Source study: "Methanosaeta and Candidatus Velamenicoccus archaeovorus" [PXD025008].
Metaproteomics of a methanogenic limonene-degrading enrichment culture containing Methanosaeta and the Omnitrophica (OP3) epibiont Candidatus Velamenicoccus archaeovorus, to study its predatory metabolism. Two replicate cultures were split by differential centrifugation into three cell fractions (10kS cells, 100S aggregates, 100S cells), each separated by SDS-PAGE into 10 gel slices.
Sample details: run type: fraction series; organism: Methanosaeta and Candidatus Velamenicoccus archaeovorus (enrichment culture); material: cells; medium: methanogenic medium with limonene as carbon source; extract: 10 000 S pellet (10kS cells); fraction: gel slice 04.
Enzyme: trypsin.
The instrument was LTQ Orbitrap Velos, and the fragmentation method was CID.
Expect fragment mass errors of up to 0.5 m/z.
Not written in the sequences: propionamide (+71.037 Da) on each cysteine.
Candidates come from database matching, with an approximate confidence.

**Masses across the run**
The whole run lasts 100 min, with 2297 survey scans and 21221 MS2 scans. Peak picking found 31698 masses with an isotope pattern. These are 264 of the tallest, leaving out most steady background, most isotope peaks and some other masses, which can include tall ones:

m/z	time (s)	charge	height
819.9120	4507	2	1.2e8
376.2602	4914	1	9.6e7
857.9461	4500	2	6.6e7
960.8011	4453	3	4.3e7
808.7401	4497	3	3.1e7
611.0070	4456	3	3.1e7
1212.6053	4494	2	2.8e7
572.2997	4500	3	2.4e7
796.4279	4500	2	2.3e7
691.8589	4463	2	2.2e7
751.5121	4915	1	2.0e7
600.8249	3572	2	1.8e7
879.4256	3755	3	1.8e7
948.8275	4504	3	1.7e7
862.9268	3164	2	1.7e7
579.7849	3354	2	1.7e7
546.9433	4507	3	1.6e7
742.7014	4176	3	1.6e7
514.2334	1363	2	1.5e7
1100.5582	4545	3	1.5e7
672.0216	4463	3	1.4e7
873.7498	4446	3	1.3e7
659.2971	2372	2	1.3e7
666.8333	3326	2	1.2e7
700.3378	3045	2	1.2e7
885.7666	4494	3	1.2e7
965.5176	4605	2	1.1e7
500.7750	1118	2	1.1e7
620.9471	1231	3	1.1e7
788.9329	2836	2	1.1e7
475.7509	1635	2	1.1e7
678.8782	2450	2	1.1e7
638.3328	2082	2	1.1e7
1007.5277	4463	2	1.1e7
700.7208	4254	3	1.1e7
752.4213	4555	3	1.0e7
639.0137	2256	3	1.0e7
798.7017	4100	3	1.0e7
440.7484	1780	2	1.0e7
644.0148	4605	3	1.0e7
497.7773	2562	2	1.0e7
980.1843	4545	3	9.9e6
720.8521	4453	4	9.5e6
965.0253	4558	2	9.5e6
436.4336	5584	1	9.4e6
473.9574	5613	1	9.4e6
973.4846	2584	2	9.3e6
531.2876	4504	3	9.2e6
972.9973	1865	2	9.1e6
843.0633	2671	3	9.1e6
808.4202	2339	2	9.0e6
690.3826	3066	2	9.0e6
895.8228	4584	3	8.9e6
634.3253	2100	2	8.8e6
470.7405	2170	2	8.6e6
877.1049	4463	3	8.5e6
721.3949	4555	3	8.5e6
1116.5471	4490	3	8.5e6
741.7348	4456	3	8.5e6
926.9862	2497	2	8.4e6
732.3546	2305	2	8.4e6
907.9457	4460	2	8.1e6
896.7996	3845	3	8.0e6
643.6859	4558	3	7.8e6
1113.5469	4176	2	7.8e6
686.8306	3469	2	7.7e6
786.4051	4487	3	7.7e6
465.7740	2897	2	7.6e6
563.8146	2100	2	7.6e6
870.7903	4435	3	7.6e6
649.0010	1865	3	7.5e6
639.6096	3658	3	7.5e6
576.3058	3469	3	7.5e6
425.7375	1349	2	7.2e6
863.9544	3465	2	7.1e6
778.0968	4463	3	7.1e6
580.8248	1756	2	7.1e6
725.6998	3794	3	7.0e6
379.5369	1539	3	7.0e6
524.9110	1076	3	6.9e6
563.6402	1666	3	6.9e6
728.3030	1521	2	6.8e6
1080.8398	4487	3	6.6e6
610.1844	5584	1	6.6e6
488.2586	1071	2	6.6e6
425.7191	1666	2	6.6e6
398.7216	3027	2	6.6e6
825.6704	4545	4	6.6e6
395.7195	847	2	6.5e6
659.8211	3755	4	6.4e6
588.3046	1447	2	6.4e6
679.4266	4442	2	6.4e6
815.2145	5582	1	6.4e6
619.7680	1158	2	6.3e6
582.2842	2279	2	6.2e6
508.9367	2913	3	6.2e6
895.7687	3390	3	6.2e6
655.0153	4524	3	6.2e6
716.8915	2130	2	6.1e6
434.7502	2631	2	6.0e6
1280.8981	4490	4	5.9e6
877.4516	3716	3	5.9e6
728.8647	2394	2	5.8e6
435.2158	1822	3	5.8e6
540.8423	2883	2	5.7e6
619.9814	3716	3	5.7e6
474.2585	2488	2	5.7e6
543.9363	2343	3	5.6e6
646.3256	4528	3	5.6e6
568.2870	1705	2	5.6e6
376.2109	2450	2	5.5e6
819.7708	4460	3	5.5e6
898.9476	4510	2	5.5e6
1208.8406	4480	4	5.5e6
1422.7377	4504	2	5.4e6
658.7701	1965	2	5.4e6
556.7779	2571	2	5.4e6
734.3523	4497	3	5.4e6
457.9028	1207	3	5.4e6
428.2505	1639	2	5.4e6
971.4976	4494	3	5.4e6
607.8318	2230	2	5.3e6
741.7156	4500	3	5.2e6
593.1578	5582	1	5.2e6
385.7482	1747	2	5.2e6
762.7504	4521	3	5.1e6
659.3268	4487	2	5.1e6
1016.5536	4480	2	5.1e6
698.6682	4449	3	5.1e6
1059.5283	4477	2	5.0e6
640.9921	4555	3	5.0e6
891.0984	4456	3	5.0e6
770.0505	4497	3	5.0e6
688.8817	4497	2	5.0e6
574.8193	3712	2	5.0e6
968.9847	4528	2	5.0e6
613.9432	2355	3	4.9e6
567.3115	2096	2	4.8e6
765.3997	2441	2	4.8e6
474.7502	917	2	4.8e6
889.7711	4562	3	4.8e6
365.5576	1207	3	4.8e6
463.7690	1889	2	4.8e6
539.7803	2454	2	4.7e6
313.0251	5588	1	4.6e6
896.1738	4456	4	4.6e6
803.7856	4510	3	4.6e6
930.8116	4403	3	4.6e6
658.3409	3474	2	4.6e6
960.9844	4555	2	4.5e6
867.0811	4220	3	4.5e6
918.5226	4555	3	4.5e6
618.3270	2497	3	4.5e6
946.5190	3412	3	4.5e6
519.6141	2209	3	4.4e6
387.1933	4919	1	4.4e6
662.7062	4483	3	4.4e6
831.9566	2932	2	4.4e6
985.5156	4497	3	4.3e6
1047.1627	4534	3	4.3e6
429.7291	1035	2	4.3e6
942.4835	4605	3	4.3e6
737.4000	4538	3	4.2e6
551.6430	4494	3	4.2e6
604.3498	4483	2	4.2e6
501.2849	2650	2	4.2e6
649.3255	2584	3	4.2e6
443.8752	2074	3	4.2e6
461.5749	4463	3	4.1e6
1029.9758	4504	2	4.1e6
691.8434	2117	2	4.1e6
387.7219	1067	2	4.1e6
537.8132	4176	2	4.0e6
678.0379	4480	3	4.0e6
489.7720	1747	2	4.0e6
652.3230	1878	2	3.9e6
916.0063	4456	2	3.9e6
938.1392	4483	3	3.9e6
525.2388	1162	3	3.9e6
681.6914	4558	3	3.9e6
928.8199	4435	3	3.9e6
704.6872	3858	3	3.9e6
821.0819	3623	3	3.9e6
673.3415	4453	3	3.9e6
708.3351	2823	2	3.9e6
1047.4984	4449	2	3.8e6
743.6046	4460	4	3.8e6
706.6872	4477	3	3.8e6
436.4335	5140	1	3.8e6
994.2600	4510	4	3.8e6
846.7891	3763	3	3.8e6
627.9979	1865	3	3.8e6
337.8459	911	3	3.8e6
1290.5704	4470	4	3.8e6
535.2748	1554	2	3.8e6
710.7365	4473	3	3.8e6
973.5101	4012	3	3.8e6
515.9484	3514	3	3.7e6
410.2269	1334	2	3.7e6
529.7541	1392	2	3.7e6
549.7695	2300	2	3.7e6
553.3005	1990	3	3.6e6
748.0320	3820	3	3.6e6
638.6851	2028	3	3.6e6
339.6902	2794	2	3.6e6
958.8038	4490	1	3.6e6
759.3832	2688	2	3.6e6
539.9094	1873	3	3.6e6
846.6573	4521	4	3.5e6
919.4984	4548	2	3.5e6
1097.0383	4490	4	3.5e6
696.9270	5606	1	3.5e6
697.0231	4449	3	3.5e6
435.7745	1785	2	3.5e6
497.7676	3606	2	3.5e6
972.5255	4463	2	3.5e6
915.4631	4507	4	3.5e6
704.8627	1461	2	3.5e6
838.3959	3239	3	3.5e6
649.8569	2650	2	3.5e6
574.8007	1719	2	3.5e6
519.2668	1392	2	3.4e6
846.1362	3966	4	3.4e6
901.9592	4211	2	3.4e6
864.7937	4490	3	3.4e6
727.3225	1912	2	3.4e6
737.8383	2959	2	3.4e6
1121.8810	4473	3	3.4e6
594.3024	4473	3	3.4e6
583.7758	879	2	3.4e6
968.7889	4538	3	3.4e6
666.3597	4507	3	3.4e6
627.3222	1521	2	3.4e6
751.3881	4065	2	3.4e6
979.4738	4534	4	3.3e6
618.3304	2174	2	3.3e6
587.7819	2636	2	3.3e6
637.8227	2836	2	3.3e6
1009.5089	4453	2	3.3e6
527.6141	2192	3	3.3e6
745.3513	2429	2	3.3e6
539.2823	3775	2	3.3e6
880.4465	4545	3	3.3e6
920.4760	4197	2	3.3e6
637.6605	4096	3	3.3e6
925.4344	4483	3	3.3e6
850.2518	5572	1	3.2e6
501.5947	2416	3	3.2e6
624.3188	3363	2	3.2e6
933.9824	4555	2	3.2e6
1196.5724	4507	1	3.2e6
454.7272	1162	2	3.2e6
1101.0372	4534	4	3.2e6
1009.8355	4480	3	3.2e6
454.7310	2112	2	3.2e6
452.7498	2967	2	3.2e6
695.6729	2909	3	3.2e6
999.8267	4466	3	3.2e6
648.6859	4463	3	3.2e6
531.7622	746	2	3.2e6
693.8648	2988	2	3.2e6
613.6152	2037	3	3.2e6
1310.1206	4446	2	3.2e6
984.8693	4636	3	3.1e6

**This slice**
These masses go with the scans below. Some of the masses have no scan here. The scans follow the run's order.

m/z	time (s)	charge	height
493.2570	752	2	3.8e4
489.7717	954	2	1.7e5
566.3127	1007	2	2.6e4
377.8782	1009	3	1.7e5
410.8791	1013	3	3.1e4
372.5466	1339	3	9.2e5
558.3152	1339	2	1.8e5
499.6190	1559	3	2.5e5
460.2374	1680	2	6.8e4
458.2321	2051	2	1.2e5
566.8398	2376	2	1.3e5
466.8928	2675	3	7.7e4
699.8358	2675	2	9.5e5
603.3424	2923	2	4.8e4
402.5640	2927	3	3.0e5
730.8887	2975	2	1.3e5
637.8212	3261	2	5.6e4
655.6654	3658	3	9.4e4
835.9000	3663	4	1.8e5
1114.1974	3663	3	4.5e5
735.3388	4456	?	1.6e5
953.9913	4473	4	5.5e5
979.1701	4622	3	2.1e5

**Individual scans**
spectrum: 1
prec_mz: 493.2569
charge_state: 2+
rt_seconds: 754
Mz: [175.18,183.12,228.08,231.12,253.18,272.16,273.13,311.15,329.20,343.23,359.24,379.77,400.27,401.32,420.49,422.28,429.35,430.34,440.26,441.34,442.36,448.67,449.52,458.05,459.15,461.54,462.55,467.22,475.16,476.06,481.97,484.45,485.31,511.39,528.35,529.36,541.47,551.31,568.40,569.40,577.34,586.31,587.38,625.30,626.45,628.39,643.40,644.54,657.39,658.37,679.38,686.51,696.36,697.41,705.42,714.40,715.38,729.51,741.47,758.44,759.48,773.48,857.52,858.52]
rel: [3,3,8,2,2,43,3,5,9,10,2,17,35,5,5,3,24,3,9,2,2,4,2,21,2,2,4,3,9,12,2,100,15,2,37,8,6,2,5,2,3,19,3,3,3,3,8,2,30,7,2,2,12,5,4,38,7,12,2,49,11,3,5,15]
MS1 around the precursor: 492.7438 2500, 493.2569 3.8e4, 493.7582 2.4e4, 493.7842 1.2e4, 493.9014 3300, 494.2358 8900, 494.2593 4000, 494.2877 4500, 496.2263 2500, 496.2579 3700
Proposed sequence: AGVTEQGAPR
Confidence: confident, 99%
Ion assignments: y1 175.18 | b3 228.08 | y2 272.16 | b4-18 311.15 | b4 329.20 | y3 343.23 | y7(2+) 379.77 | y4 400.27 | y4 isotope 401.32 | y8(2+) 429.35 | b5-18 440.26 | b5-18 isotope 441.34 | y9(2+) 458.05 | parent-18(2+) 484.45 | y5 528.35 | y5 isotope 529.36 | b6-18 568.40 | b6 586.31 | b6 isotope 587.38 | b7-18 625.30 | b7 643.40 | b7 isotope 644.54 | y6 657.39 | y6 isotope 658.37 | b8-18 696.36 | b8 714.40 | b8 isotope 715.38 | y7-17 741.47 | y7 758.44 | y7 isotope 759.48 | y8 857.52

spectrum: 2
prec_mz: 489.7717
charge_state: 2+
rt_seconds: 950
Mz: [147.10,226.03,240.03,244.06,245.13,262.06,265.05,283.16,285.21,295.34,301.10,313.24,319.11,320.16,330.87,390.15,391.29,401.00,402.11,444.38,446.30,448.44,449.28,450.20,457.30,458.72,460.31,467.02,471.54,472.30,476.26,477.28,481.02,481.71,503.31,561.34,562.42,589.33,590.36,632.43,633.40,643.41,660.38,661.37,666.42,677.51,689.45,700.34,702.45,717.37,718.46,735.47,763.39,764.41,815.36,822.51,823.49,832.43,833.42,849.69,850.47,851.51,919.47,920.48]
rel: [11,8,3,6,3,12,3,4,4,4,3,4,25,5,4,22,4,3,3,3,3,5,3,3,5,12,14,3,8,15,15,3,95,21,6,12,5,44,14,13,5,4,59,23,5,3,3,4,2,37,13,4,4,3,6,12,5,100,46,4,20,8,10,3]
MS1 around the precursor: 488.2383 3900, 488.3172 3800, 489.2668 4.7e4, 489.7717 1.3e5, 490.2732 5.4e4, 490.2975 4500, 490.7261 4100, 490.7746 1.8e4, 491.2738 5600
Proposed sequence: RGVYLAGDK
Confidence: confident, 99%
Ion assignments: y1 147.10 | y2 262.06 | a3 285.21 | y3-18 301.10 | b3 313.24 | y3 319.11 | y4 390.15 | y4 isotope 391.29 | b4 476.26 | b4 isotope 477.28 | parent-18(2+) 481.02 | parent-17(2+) 481.71 | y5 503.31 | a5 561.34 | b5 589.33 | b5 isotope 590.36 | b6-17 643.41 | b6 660.38 | b6 isotope 661.37 | y6 666.42 | b7-17 700.34 | b7 717.37 | b7 isotope 718.46 | b8-17 815.36 | y8 822.51 | y8 isotope 823.49 | b8 832.43 | b8 isotope 833.42

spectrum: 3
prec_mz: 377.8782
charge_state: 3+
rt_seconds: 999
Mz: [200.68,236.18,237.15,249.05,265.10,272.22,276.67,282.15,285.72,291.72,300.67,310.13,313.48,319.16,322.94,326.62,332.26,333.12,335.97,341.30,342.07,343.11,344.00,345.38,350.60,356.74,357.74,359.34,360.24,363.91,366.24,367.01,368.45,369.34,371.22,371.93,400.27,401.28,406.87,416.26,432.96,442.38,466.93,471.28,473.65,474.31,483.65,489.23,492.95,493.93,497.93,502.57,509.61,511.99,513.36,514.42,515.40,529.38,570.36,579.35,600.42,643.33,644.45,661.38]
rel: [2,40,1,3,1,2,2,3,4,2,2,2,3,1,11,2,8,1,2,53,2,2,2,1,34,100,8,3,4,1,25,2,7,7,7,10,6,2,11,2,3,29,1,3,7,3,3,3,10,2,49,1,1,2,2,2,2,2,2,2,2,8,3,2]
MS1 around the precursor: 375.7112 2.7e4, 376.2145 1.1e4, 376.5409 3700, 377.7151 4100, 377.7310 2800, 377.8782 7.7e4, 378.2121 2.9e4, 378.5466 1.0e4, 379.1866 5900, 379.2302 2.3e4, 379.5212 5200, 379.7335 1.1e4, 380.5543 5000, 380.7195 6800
Proposed sequence: M[Oxidation]TAVLEAPRK
Confidence: confident, 99%
Ion assignments: y4(2+) 236.18 | b2 249.05 | y5(2+) 300.67 | parent-18(3+) 371.93 | y3 400.27 | y7(2+) 406.87 | y8(2+) 442.38 | y4 471.28 | y9(2+) 492.95 | b6-18 643.33 | b6-18 isotope 644.45 | b6 661.38

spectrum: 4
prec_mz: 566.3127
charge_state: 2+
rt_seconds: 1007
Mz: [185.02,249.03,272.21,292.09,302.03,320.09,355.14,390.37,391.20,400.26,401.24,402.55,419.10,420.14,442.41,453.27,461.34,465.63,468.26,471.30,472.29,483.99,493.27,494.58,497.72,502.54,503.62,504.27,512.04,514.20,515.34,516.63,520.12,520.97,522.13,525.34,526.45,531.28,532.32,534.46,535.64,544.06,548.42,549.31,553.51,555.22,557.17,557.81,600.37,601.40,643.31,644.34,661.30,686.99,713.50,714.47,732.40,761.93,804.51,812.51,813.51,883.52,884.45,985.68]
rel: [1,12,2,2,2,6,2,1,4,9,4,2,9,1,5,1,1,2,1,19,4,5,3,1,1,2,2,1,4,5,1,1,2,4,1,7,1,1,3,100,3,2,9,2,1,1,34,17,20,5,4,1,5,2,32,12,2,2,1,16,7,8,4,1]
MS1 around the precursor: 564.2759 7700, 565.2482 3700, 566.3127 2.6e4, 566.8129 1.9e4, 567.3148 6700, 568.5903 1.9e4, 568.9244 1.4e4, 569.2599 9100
Same neutral mass as scan 3, in a different charge state and at about the same time. Recurring here: scan 3's b2, b6, y3, y4 and y8(2+).
Proposed sequence: M[Oxidation]TAVLEAPRK
Confidence: confident, 99%
Ion assignments: b2 249.03 | b3 320.09 | a4 391.20 | y3 400.26 | b4 419.10 | b4 isotope 420.14 | y8(2+) 442.41 | y4 471.30 | y4 isotope 472.29 | b5-18 514.20 | b5-18 isotope 515.34 | b5 532.32 | parent-18(2+) 557.17 | y5 600.37 | y5 isotope 601.40 | b6-18 643.31 | b6-18 isotope 644.34 | b6 661.30 | y6 713.50 | y6 isotope 714.47 | y7 812.51 | y7 isotope 813.51 | y8 883.52 | y8 isotope 884.45

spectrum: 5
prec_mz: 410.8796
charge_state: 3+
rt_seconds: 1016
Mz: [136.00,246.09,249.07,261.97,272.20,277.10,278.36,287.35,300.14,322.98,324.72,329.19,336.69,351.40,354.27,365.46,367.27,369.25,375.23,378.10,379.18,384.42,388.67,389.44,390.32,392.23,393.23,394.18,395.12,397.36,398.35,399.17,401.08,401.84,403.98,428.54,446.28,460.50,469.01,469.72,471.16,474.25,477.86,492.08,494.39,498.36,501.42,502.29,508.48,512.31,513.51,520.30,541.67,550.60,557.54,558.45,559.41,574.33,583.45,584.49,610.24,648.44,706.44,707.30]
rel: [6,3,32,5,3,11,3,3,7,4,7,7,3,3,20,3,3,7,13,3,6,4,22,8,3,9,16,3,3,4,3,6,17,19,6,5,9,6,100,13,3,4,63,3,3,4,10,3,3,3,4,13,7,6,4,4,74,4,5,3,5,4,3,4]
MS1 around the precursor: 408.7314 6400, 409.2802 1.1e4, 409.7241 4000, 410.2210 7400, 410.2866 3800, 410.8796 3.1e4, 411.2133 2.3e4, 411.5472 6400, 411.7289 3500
Proposed sequence: LYQHDQALSR
Confidence: confident, 99%
Ion assignments: immonium Y 136.00 | a2 249.07 | b2 277.10 | y3 375.23 | b6(2+) 393.23 | y4 446.28 | y8-18(2+) 469.01 | y8(2+) 477.86 | y9(2+) 559.41 | y5 574.33

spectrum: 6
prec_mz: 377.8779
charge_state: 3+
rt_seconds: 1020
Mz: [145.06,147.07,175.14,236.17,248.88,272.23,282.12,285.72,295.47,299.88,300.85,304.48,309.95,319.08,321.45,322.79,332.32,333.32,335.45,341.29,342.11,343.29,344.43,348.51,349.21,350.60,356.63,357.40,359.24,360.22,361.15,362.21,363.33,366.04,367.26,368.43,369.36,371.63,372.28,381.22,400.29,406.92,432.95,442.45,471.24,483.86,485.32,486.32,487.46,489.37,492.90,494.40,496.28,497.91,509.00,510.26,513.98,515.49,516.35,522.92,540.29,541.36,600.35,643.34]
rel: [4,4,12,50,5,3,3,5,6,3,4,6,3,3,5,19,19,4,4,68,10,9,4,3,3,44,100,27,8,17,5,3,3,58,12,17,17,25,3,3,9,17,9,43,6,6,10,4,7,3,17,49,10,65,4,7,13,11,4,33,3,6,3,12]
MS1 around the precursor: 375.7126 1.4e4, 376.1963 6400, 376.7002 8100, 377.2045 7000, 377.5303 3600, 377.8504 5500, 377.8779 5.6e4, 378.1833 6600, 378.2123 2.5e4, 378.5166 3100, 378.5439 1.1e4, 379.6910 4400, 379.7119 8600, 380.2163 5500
The same precursor as scan 3 and at about the same time. Recurring here: that scan's y3, y4, y4(2+), y5(2+), y7(2+), y8(2+) and y9(2+).
Proposed sequence: M[Oxidation]TAVLEAPRK
Confidence: fairly confident, 95%
Ion assignments: y1 147.07 | y4(2+) 236.17 | y5(2+) 300.85 | y3 400.29 | y7(2+) 406.92 | y8(2+) 442.45 | y4 471.24 | y9(2+) 492.90 | y5 600.35 | b6-18 643.34

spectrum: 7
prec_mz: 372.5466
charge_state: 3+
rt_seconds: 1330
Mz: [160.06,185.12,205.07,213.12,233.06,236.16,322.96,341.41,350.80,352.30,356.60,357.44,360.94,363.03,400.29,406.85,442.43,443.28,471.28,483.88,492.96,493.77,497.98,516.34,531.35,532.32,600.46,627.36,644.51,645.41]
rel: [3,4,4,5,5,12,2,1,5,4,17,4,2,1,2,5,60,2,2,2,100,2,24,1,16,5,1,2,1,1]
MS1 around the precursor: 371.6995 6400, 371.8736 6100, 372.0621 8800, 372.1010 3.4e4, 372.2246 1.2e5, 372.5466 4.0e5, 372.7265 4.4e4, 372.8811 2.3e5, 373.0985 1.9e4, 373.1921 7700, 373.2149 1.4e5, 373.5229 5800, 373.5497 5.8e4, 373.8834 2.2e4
Compared with scan 4, this peptide measures about 15.99 Da lighter. Recurring here: that scan's y8(2+). Moved by the same mass: that scan's b2 to 233.06, b5 to 516.34, b6 to 645.41.
Proposed sequence: MTAVLEAPRK
Confidence: confident, 99%
Ion assignments: a2 205.07 | b2 233.06 | y4(2+) 236.16 | y7(2+) 406.85 | y8(2+) 442.43 | y9-18(2+) 483.88 | y9(2+) 492.96 | b5 516.34 | b6-18 627.36 | b6 645.41

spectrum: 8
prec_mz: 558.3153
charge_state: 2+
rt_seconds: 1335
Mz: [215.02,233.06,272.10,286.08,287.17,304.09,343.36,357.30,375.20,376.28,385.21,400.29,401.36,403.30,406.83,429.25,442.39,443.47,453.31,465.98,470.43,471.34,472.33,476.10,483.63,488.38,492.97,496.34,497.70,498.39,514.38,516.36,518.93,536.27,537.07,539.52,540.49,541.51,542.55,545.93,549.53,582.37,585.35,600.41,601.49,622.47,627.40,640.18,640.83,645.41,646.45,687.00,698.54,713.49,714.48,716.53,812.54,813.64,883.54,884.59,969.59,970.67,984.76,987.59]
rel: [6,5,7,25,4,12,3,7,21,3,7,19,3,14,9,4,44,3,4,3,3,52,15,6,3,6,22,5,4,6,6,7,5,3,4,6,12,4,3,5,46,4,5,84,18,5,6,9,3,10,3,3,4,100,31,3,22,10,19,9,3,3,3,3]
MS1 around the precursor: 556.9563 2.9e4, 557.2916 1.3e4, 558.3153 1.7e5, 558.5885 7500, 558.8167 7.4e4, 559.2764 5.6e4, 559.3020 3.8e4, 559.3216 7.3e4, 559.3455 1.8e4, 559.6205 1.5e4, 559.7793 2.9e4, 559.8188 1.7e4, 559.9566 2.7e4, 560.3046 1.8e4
Same neutral mass as scan 7, at another charge and at about the same time. The peaks in common include that scan's b2, b5, b6, y7(2+), y8(2+) and y9(2+).
Proposed sequence: MTAVLEAPRK
Confidence: confident, 99%
Ion assignments: b2 233.06 | b3-18 286.08 | b3 304.09 | y6(2+) 357.30 | a4 375.20 | b4-18 385.21 | y3 400.29 | y3 isotope 401.36 | b4 403.30 | y7(2+) 406.83 | y8(2+) 442.39 | y4-18 453.31 | y4 471.34 | y4 isotope 472.33 | a5 488.38 | y9(2+) 492.97 | b5-18 498.39 | b5 516.36 | parent-18(2+) 549.53 | y5-18 582.37 | y5 600.41 | y5 isotope 601.49 | b6-18 627.40 | b6 645.41 | b6 isotope 646.45 | y6 713.49 | y6 isotope 714.48 | b7 716.53 | y7 812.54 | y7 isotope 813.64 | y8 883.54 | y8 isotope 884.59 | b9 969.59 | y9 984.76

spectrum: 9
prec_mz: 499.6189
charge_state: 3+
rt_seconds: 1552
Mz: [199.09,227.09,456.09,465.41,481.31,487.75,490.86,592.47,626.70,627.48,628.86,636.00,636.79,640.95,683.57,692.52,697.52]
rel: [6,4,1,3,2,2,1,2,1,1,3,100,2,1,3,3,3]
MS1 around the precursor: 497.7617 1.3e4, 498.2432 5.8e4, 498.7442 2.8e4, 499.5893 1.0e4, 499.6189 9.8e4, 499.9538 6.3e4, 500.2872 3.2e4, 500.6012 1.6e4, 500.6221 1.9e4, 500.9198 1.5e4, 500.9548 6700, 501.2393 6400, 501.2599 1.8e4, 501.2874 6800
Proposed sequence: LISGKPQEQEVLR
Confidence: fairly confident, 90%
Ion assignments: a2 199.09 | b2 227.09 | y10(2+) 592.47 | y11(2+) 636.00 | y12-18(2+) 683.57 | y12(2+) 692.52

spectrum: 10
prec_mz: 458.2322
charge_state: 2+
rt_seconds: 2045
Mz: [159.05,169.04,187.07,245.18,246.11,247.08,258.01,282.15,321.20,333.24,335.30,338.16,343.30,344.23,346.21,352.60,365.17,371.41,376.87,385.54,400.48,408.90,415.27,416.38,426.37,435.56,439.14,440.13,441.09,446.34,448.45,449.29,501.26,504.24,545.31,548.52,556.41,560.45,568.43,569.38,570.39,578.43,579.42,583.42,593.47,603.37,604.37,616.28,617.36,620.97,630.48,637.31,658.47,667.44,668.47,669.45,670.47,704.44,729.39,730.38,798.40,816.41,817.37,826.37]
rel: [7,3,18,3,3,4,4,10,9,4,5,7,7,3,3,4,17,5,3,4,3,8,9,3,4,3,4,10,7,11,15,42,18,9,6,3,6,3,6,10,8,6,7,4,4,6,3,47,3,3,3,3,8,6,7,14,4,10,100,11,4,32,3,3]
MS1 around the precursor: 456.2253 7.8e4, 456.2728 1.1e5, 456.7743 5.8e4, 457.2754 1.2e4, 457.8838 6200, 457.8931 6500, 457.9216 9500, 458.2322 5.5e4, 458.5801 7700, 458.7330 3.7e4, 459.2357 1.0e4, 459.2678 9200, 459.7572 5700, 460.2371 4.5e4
Proposed sequence: VSLDYYR
Confidence: confident, 99%
Ion assignments: a2 159.05 | b2-18 169.04 | b2 187.07 | b3-18 282.15 | y2-17 321.20 | y2 338.16 | y5(2+) 365.17 | b4 415.27 | b4 isotope 416.38 | parent-18(2+) 449.29 | y3 501.26 | b5 578.43 | y4 616.28 | y4 isotope 617.36 | y5 729.39 | y5 isotope 730.38 | y6-18 798.40 | y6 816.41 | y6 isotope 817.37

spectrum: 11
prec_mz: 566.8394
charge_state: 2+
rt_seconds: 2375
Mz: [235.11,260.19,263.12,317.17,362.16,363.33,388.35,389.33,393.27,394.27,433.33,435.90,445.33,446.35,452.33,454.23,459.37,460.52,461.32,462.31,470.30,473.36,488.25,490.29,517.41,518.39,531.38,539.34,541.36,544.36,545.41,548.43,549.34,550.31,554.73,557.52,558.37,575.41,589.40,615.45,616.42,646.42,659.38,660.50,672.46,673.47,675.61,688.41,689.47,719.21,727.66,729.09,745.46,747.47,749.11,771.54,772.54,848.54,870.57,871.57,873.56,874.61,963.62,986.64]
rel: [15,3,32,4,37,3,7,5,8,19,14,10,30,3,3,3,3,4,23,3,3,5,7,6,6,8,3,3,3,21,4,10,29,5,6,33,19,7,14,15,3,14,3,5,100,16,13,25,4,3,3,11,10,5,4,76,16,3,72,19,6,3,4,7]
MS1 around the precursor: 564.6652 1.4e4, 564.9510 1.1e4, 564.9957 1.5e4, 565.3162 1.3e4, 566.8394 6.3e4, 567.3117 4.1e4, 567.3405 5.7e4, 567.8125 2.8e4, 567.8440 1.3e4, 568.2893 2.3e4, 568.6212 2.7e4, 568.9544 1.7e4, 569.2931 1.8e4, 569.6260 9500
Proposed sequence: VYVVGAVGQLK
Confidence: confident, 99%
Ion assignments: a2 235.11 | y2 260.19 | b2 263.12 | b3 362.16 | b3 isotope 363.33 | y3 388.35 | a4 433.33 | y9(2+) 435.90 | y4 445.33 | y4 isotope 446.35 | b4 461.32 | b4 isotope 462.31 | a5 490.29 | y10(2+) 517.41 | b5 518.39 | y5 544.36 | y5 isotope 545.41 | parent-18(2+) 557.52 | b6 589.40 | y6 615.45 | y6 isotope 616.42 | y7 672.46 | y7 isotope 673.47 | b7 688.41 | b7 isotope 689.47 | b8 745.46 | y8 771.54 | y8 isotope 772.54 | y9 870.57 | y9 isotope 871.57 | b9 873.56 | b9 isotope 874.61 | b10 986.64

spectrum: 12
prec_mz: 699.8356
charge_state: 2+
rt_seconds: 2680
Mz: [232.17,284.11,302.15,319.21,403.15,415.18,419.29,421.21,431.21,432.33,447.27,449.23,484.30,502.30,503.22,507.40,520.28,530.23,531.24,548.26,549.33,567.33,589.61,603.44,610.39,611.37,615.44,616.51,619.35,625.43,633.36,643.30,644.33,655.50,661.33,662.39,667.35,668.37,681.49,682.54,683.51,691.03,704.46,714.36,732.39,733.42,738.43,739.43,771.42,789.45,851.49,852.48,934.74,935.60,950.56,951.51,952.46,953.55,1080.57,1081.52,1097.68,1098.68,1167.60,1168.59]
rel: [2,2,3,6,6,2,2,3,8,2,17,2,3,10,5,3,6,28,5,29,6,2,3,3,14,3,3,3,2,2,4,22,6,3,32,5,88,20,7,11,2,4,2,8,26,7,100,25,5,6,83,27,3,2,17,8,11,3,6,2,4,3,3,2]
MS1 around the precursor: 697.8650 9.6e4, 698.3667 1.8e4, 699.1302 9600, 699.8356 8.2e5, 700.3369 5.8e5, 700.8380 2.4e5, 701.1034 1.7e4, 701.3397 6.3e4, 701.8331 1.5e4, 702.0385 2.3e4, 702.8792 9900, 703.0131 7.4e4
Proposed sequence: EGDFVIAGYQSGR
Confidence: confident, 99%
Ion assignments: y2 232.17 | b3-18 284.11 | y3 319.21 | a4 421.21 | b4-18 431.21 | b4-18 isotope 432.33 | y4 447.27 | b4 449.23 | a5 520.28 | b5-18 530.23 | b5 548.26 | y5 610.39 | y5 isotope 611.37 | a6 633.36 | b6-18 643.30 | b6-18 isotope 644.33 | b6 661.33 | b6 isotope 662.39 | y6 667.35 | y6 isotope 668.37 | parent-18(2+) 691.03 | a7 704.46 | b7-18 714.36 | b7 732.39 | b7 isotope 733.42 | y7 738.43 | y7 isotope 739.43 | b8-18 771.42 | b8 789.45 | y8 851.49 | y8 isotope 852.48 | y9 950.56 | y9 isotope 951.51 | b9 952.46 | b9 isotope 953.55 | y10 1097.68 | y10 isotope 1098.68 | b11 1167.60 | b11 isotope 1168.59

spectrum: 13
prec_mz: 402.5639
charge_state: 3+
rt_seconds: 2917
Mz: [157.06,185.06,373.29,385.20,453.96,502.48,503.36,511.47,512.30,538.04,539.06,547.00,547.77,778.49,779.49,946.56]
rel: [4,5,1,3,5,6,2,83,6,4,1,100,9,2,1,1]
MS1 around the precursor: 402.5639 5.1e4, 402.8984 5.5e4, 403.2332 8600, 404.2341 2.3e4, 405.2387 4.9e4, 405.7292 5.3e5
Proposed sequence: LADKFEELLK
Confidence: confident, 99%
Ion assignments: a2 157.06 | b2 185.06 | y3 373.29 | y7(2+) 453.96 | y8(2+) 511.47 | y9-18(2+) 538.04 | y9(2+) 547.00 | y6 778.49 | y6 isotope 779.49 | b8 946.56

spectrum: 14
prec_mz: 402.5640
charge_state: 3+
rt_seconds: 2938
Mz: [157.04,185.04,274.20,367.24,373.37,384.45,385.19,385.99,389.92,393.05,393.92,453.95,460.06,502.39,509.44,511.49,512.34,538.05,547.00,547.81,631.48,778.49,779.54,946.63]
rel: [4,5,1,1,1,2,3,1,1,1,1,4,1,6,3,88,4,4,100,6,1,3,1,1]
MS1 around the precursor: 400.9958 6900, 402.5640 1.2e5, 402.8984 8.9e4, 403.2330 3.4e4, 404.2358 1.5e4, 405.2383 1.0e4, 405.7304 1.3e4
Same precursor as scan 13 and at about the same time. The peaks in common include that scan's b8, y3, y6, y7(2+), y8(2+) and y9(2+).
Proposed sequence: LADKFEELLK
Confidence: confident, 99%
Ion assignments: y3 373.37 | y7(2+) 453.95 | y4 502.39 | y8(2+) 511.49 | y9-18(2+) 538.05 | y9(2+) 547.00 | y5 631.48 | y6 778.49 | y6 isotope 779.54 | b8 946.63

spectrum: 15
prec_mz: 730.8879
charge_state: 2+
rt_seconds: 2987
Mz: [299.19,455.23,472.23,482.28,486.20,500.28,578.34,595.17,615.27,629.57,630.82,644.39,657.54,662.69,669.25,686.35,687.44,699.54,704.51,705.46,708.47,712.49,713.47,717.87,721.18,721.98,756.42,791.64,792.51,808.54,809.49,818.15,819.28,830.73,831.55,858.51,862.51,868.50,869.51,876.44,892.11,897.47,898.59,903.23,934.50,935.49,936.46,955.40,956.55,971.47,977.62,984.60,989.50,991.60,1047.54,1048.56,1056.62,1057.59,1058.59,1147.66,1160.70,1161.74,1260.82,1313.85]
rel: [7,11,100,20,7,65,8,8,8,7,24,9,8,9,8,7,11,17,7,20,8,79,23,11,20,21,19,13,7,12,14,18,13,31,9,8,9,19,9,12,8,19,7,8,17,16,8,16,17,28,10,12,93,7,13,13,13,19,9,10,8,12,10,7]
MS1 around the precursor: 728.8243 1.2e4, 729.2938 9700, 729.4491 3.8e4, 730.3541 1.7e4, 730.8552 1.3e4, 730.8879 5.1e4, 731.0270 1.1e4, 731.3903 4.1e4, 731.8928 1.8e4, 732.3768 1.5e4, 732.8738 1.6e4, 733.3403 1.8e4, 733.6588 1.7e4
Proposed sequence: SIIYDIGGGIPNNK
Confidence: confident, 99%
Ion assignments: y4-17 455.23 | y4 472.23 | y12(2+) 630.82 | b6-18 or y13(2+) 687.44 | y7 699.54 | b6 705.46 | parent-18(2+) 721.98 | y8 756.42 | b9-18 858.51 | b9 876.44 | b10-18 971.47 | y10 984.60 | b10 989.50 | y11 1147.66 | y12 1260.82

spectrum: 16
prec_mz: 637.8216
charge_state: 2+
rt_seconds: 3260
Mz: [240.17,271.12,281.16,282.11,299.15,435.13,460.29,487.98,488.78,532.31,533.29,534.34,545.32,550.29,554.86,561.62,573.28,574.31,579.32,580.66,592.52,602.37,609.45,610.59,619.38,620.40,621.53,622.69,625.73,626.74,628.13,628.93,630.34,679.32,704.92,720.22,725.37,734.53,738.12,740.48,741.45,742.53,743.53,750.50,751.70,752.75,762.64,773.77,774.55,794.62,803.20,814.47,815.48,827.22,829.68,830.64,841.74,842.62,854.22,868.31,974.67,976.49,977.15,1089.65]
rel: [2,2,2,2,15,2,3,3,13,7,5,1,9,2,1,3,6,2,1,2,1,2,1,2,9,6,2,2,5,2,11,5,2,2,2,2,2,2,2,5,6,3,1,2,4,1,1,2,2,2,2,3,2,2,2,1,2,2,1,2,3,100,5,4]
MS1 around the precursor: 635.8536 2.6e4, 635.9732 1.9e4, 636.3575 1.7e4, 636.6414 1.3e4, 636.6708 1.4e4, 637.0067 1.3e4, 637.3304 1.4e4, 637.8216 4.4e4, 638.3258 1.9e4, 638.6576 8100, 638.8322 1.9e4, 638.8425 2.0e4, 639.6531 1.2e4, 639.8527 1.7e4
Proposed sequence: NALPEAEDFLR
Confidence: fairly confident, 95%
Ion assignments: b3-17 282.11 | b3 299.15 | y8(2+) 488.78 | y4-18 532.31 | y9(2+) 545.32 | y5 679.32 | y8 976.49 | y9 1089.65

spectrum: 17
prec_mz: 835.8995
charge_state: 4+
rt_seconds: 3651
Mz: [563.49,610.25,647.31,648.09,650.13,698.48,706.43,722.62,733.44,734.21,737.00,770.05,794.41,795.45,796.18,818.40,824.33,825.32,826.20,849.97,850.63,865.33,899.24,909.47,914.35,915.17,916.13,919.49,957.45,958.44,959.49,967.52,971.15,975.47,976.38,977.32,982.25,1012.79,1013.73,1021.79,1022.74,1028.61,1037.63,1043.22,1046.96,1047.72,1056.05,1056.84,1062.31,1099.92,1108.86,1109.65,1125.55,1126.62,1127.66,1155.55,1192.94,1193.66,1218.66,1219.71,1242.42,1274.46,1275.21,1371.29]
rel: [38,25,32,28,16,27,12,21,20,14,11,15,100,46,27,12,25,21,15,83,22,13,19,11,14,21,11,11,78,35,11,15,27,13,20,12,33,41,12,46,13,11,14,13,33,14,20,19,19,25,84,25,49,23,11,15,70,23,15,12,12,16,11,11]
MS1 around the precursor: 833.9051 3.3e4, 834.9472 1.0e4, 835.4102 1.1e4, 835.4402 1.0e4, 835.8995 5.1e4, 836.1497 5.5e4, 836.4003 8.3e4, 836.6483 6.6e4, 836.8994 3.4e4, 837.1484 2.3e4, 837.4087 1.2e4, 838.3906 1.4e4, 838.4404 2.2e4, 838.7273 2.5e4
Proposed sequence: IKQDAEAYLGEPVNEAVITCPAYFDDNQR
Confidence: fairly confident, 90%
Ion assignments: y9(2+) 563.49 | y5 647.31 | y6 794.41 | y6 isotope 795.45 | b16(2+) 865.33 | b17(2+) 914.35 | b8 919.49 | y7 957.45 | y7 isotope 958.44 | b18(2+) 971.15 | b19(2+) 1021.79 | y8 1028.61 | y18(2+) 1062.31 | b20(2+) 1108.86 | y9 1125.55 | b22(2+) 1192.94 | b11 1218.66 | b11 isotope 1219.71 | b23(2+) 1274.46

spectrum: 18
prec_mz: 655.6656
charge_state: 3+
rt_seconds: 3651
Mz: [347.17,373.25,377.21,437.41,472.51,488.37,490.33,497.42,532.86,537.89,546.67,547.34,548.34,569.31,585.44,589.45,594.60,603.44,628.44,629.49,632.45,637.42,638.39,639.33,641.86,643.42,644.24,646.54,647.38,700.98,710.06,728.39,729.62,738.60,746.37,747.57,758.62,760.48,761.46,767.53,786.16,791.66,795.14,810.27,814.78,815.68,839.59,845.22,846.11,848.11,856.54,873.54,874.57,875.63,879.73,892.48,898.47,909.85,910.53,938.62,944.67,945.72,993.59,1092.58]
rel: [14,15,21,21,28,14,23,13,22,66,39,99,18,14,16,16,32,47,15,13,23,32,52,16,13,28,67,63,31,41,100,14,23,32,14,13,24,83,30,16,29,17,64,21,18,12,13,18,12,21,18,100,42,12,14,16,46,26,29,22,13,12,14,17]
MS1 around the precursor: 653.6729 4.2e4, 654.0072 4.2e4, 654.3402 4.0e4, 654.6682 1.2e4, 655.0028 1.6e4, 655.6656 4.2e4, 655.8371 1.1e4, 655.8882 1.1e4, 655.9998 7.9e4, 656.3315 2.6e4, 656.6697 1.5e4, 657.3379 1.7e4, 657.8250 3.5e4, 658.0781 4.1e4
Proposed sequence: KSMPGMMETVLNVGLTEK
Confidence: confident, 99%
Ion assignments: b3 347.17 | y3 377.21 | y8(2+) 437.41 | y4 490.33 | b9(2+) 497.42 | b10(2+) 546.67 | y5 547.34 | y5 isotope 548.34 | b11(2+) 603.44 | y6-18 628.44 | b6 632.45 | y6 646.54 | y6 isotope 647.38 | b13-18(2+) 700.98 | b13(2+) 710.06 | b14(2+) 738.60 | b7-17 746.37 | y7 760.48 | b15(2+) 795.14 | y15(2+) 810.27 | y8-17 856.54 | y8 873.54 | y8 isotope 874.57 | b8 892.48 | b9 993.59 | b10 1092.58

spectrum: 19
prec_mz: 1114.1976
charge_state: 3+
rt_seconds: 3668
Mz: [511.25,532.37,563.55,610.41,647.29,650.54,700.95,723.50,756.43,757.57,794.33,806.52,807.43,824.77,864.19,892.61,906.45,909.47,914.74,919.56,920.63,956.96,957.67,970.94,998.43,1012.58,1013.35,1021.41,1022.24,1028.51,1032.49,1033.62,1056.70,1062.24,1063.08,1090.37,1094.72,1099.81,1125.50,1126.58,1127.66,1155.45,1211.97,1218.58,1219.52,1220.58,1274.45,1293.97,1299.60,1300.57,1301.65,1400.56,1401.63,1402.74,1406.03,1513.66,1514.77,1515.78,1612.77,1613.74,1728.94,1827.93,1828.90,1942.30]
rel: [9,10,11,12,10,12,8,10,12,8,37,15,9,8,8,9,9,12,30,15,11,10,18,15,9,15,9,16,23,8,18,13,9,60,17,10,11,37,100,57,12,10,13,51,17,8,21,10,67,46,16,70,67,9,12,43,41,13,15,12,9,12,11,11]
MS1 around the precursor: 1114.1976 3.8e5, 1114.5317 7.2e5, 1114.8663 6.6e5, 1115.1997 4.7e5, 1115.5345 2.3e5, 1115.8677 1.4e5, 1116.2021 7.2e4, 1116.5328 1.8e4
The same neutral mass as scan 17, at another charge and at about the same time. Shared peaks include that scan's b18(2+), b19(2+), b23(2+), y5, y6, y8, y9 and y18(2+).
Proposed sequence: IKQDAEAYLGEPVNEAVITCPAYFDDNQR
Confidence: confident, 99%
Ion assignments: y4 532.37 | y5 647.29 | y10(2+) 650.54 | y11(2+) 700.95 | b7 756.43 | y6 794.33 | b17(2+) 914.74 | b8 919.56 | b18(2+) 970.94 | b19-18(2+) 1012.58 | b19(2+) 1021.41 | y8 1028.51 | b9 1032.49 | b9 isotope 1033.62 | y18(2+) 1062.24 | b20-18(2+) 1099.81 | y9 1125.50 | y20(2+) 1155.45 | y21(2+) 1211.97 | b11 1218.58 | b11 isotope 1219.52 | b23(2+) 1274.45 | y10 1299.60 | y10 isotope 1300.57 | y11 1400.56 | y11 isotope 1401.63 | y12 1513.66 | y12 isotope 1514.77 | y13 1612.77 | y13 isotope 1613.74 | b16 1728.94 | b17 1827.93 | b17 isotope 1828.90

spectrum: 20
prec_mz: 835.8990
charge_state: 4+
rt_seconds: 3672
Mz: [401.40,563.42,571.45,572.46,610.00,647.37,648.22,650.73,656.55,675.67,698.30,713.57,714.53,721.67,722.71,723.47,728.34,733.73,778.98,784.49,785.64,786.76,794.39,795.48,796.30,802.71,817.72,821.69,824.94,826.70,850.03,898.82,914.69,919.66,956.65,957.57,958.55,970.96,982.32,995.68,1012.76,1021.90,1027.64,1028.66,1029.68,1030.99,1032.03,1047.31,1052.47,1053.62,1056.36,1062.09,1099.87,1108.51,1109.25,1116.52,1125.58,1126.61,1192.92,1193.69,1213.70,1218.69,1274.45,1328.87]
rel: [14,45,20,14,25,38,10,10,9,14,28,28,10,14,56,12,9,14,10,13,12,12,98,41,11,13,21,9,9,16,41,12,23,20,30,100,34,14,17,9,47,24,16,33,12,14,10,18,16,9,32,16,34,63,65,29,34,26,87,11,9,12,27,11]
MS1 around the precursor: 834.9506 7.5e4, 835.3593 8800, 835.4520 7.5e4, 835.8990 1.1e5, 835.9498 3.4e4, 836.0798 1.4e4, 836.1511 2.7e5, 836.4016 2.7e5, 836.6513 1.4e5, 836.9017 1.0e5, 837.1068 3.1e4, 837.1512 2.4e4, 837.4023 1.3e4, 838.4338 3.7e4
Same precursor as scan 17 and at about the same time. The peaks in common include that scan's b23(2+), y5, y6, y7, y8, y9, y9(2+) and y18(2+).
Proposed sequence: IKQDAEAYLGEPVNEAVITCPAYFDDNQR
Confidence: fairly confident, 90%
Ion assignments: y9(2+) 563.42 | b11(2+) 610.00 | y5 647.37 | y5 isotope 648.22 | y6 794.39 | y6 isotope 795.48 | b17(2+) 914.69 | b8 919.66 | y7 957.57 | y7 isotope 958.55 | b18(2+) 970.96 | b19(2+) 1021.90 | y8 1028.66 | y8 isotope 1029.68 | y18(2+) 1062.09 | b20-18(2+) 1099.87 | b20(2+) or y9-17 1108.51 | y9 1125.58 | b22(2+) 1192.92 | b11 1218.69 | b23(2+) 1274.45 | y23(2+) 1328.87

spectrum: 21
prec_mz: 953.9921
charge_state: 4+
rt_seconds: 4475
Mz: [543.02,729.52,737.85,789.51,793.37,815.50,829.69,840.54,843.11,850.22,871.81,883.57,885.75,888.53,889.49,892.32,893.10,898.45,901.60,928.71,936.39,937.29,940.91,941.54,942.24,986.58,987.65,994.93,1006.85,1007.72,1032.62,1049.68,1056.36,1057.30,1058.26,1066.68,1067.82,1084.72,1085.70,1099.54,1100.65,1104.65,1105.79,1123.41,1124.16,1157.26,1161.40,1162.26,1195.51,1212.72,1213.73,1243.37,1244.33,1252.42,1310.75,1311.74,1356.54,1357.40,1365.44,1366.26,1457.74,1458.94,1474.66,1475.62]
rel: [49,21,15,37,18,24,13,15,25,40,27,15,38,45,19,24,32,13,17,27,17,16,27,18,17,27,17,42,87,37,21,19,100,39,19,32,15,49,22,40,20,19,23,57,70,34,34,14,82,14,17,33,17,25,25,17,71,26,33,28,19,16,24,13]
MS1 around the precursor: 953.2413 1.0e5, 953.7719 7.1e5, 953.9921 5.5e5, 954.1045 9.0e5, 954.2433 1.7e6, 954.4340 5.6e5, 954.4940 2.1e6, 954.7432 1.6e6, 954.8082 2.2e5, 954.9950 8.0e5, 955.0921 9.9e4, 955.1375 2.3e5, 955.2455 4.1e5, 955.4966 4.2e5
Proposed sequence: ETNTGDTLCDEKNPIVLEAIKFPEPVVDLAIETK
Confidence: confident, 99%
Ion assignments: y10(2+) 543.02 | y13(2+) 729.52 | y7 789.51 | b8-17 815.50 | y15(2+) 850.22 | y16(2+) 885.75 | y8 888.53 | y8 isotope 889.49 | y24(3+) 898.45 | b16(2+) 901.60 | y26(3+) 994.93 | y18(2+) 1006.85 | y27(3+) 1032.62 | y19(2+) 1056.36 | y10 1084.72 | y10 isotope 1085.70 | b20-18(2+) 1105.79 | y30(3+) 1123.41 | y31(3+) 1157.26 | y21(2+) 1161.40 | y11 1213.73 | b22-18(2+) 1243.37 | b22(2+) 1252.42 | y12 1310.75 | y12 isotope 1311.74 | b24(2+) 1365.44 | y13 1457.74 | b13-18 1474.66 | b13-18 isotope 1475.62

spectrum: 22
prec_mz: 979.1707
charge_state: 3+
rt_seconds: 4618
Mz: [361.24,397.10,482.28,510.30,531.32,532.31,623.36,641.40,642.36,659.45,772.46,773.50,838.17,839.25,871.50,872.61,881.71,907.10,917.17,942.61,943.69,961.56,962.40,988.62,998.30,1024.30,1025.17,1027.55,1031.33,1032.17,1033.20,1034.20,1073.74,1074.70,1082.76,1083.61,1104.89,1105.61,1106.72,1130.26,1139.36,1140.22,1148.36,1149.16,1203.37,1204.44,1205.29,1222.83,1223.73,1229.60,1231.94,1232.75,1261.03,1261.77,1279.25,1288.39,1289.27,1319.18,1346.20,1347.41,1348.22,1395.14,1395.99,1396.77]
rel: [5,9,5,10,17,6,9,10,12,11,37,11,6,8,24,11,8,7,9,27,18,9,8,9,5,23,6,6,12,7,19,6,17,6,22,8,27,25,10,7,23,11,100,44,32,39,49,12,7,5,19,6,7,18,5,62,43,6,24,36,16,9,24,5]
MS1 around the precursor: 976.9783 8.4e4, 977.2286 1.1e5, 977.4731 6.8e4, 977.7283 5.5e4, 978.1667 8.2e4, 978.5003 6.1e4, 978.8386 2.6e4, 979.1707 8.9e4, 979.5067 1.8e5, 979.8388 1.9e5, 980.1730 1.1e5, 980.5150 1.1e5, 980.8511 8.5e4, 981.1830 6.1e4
Proposed sequence: ELGDLLSFLDASYKDYYAVLQGLDVK
Confidence: confident, 99%
Ion assignments: y3 361.24 | b4-18 397.10 | b5-18 510.30 | y5 531.32 | y5 isotope 532.31 | b6-18 623.36 | b6 641.40 | y6-17 642.36 | y6 659.45 | y7 772.46 | y7 isotope 773.50 | y14(2+) 838.17 | y8 871.50 | y8 isotope 872.61 | y15(2+) 881.71 | b16-18(2+) 907.10 | y16(2+) 917.17 | y9 942.61 | y9 isotope 943.69 | b9 or b17-18(2+) 988.62 | y18(2+) 1031.33 | b18(2+) 1033.20 | b19-18(2+) 1073.74 | b19(2+) 1082.76 | y19(2+) 1104.89 | y10 1105.61 | y10 isotope 1106.72 | b20-18(2+) 1130.26 | b20(2+) or y20-18(2+) 1139.36 | y20(2+) 1148.36 | b21(2+) 1203.37 | y21(2+) 1204.44 | b22-18(2+) 1222.83 | b22(2+) 1231.94 | y22(2+) 1261.03 | b23-18(2+) 1279.25 | b23(2+) 1288.39 | y23(2+) 1319.18 | y24(2+) 1347.41

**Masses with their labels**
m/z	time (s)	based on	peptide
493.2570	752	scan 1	AGVTEQGAPR
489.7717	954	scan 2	RGVYLAGDK
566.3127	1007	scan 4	M[Oxidation]TAVLEAPRK
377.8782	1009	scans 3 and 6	M[Oxidation]TAVLEAPRK
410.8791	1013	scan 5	LYQHDQALSR
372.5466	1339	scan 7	MTAVLEAPRK
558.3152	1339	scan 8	MTAVLEAPRK
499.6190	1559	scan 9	LISGKPQEQEVLR
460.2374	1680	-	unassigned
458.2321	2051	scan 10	VSLDYYR
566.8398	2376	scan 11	VYVVGAVGQLK
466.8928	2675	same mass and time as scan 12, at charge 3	EGDFVIAGYQSGR
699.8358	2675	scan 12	EGDFVIAGYQSGR
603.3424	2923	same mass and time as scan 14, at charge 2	LADKFEELLK
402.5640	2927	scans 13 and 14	LADKFEELLK
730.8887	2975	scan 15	SIIYDIGGGIPNNK
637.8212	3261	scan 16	NALPEAEDFLR
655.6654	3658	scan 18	KSMPGMMETVLNVGLTEK
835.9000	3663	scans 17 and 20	IKQDAEAYLGEPVNEAVITCPAYFDDNQR
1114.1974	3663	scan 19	IKQDAEAYLGEPVNEAVITCPAYFDDNQR
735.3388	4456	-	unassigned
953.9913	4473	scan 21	ETNTGDTLCDEKNPIVLEAIKFPEPVVDLAIETK
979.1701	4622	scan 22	ELGDLLSFLDASYKDYYAVLQGLDVK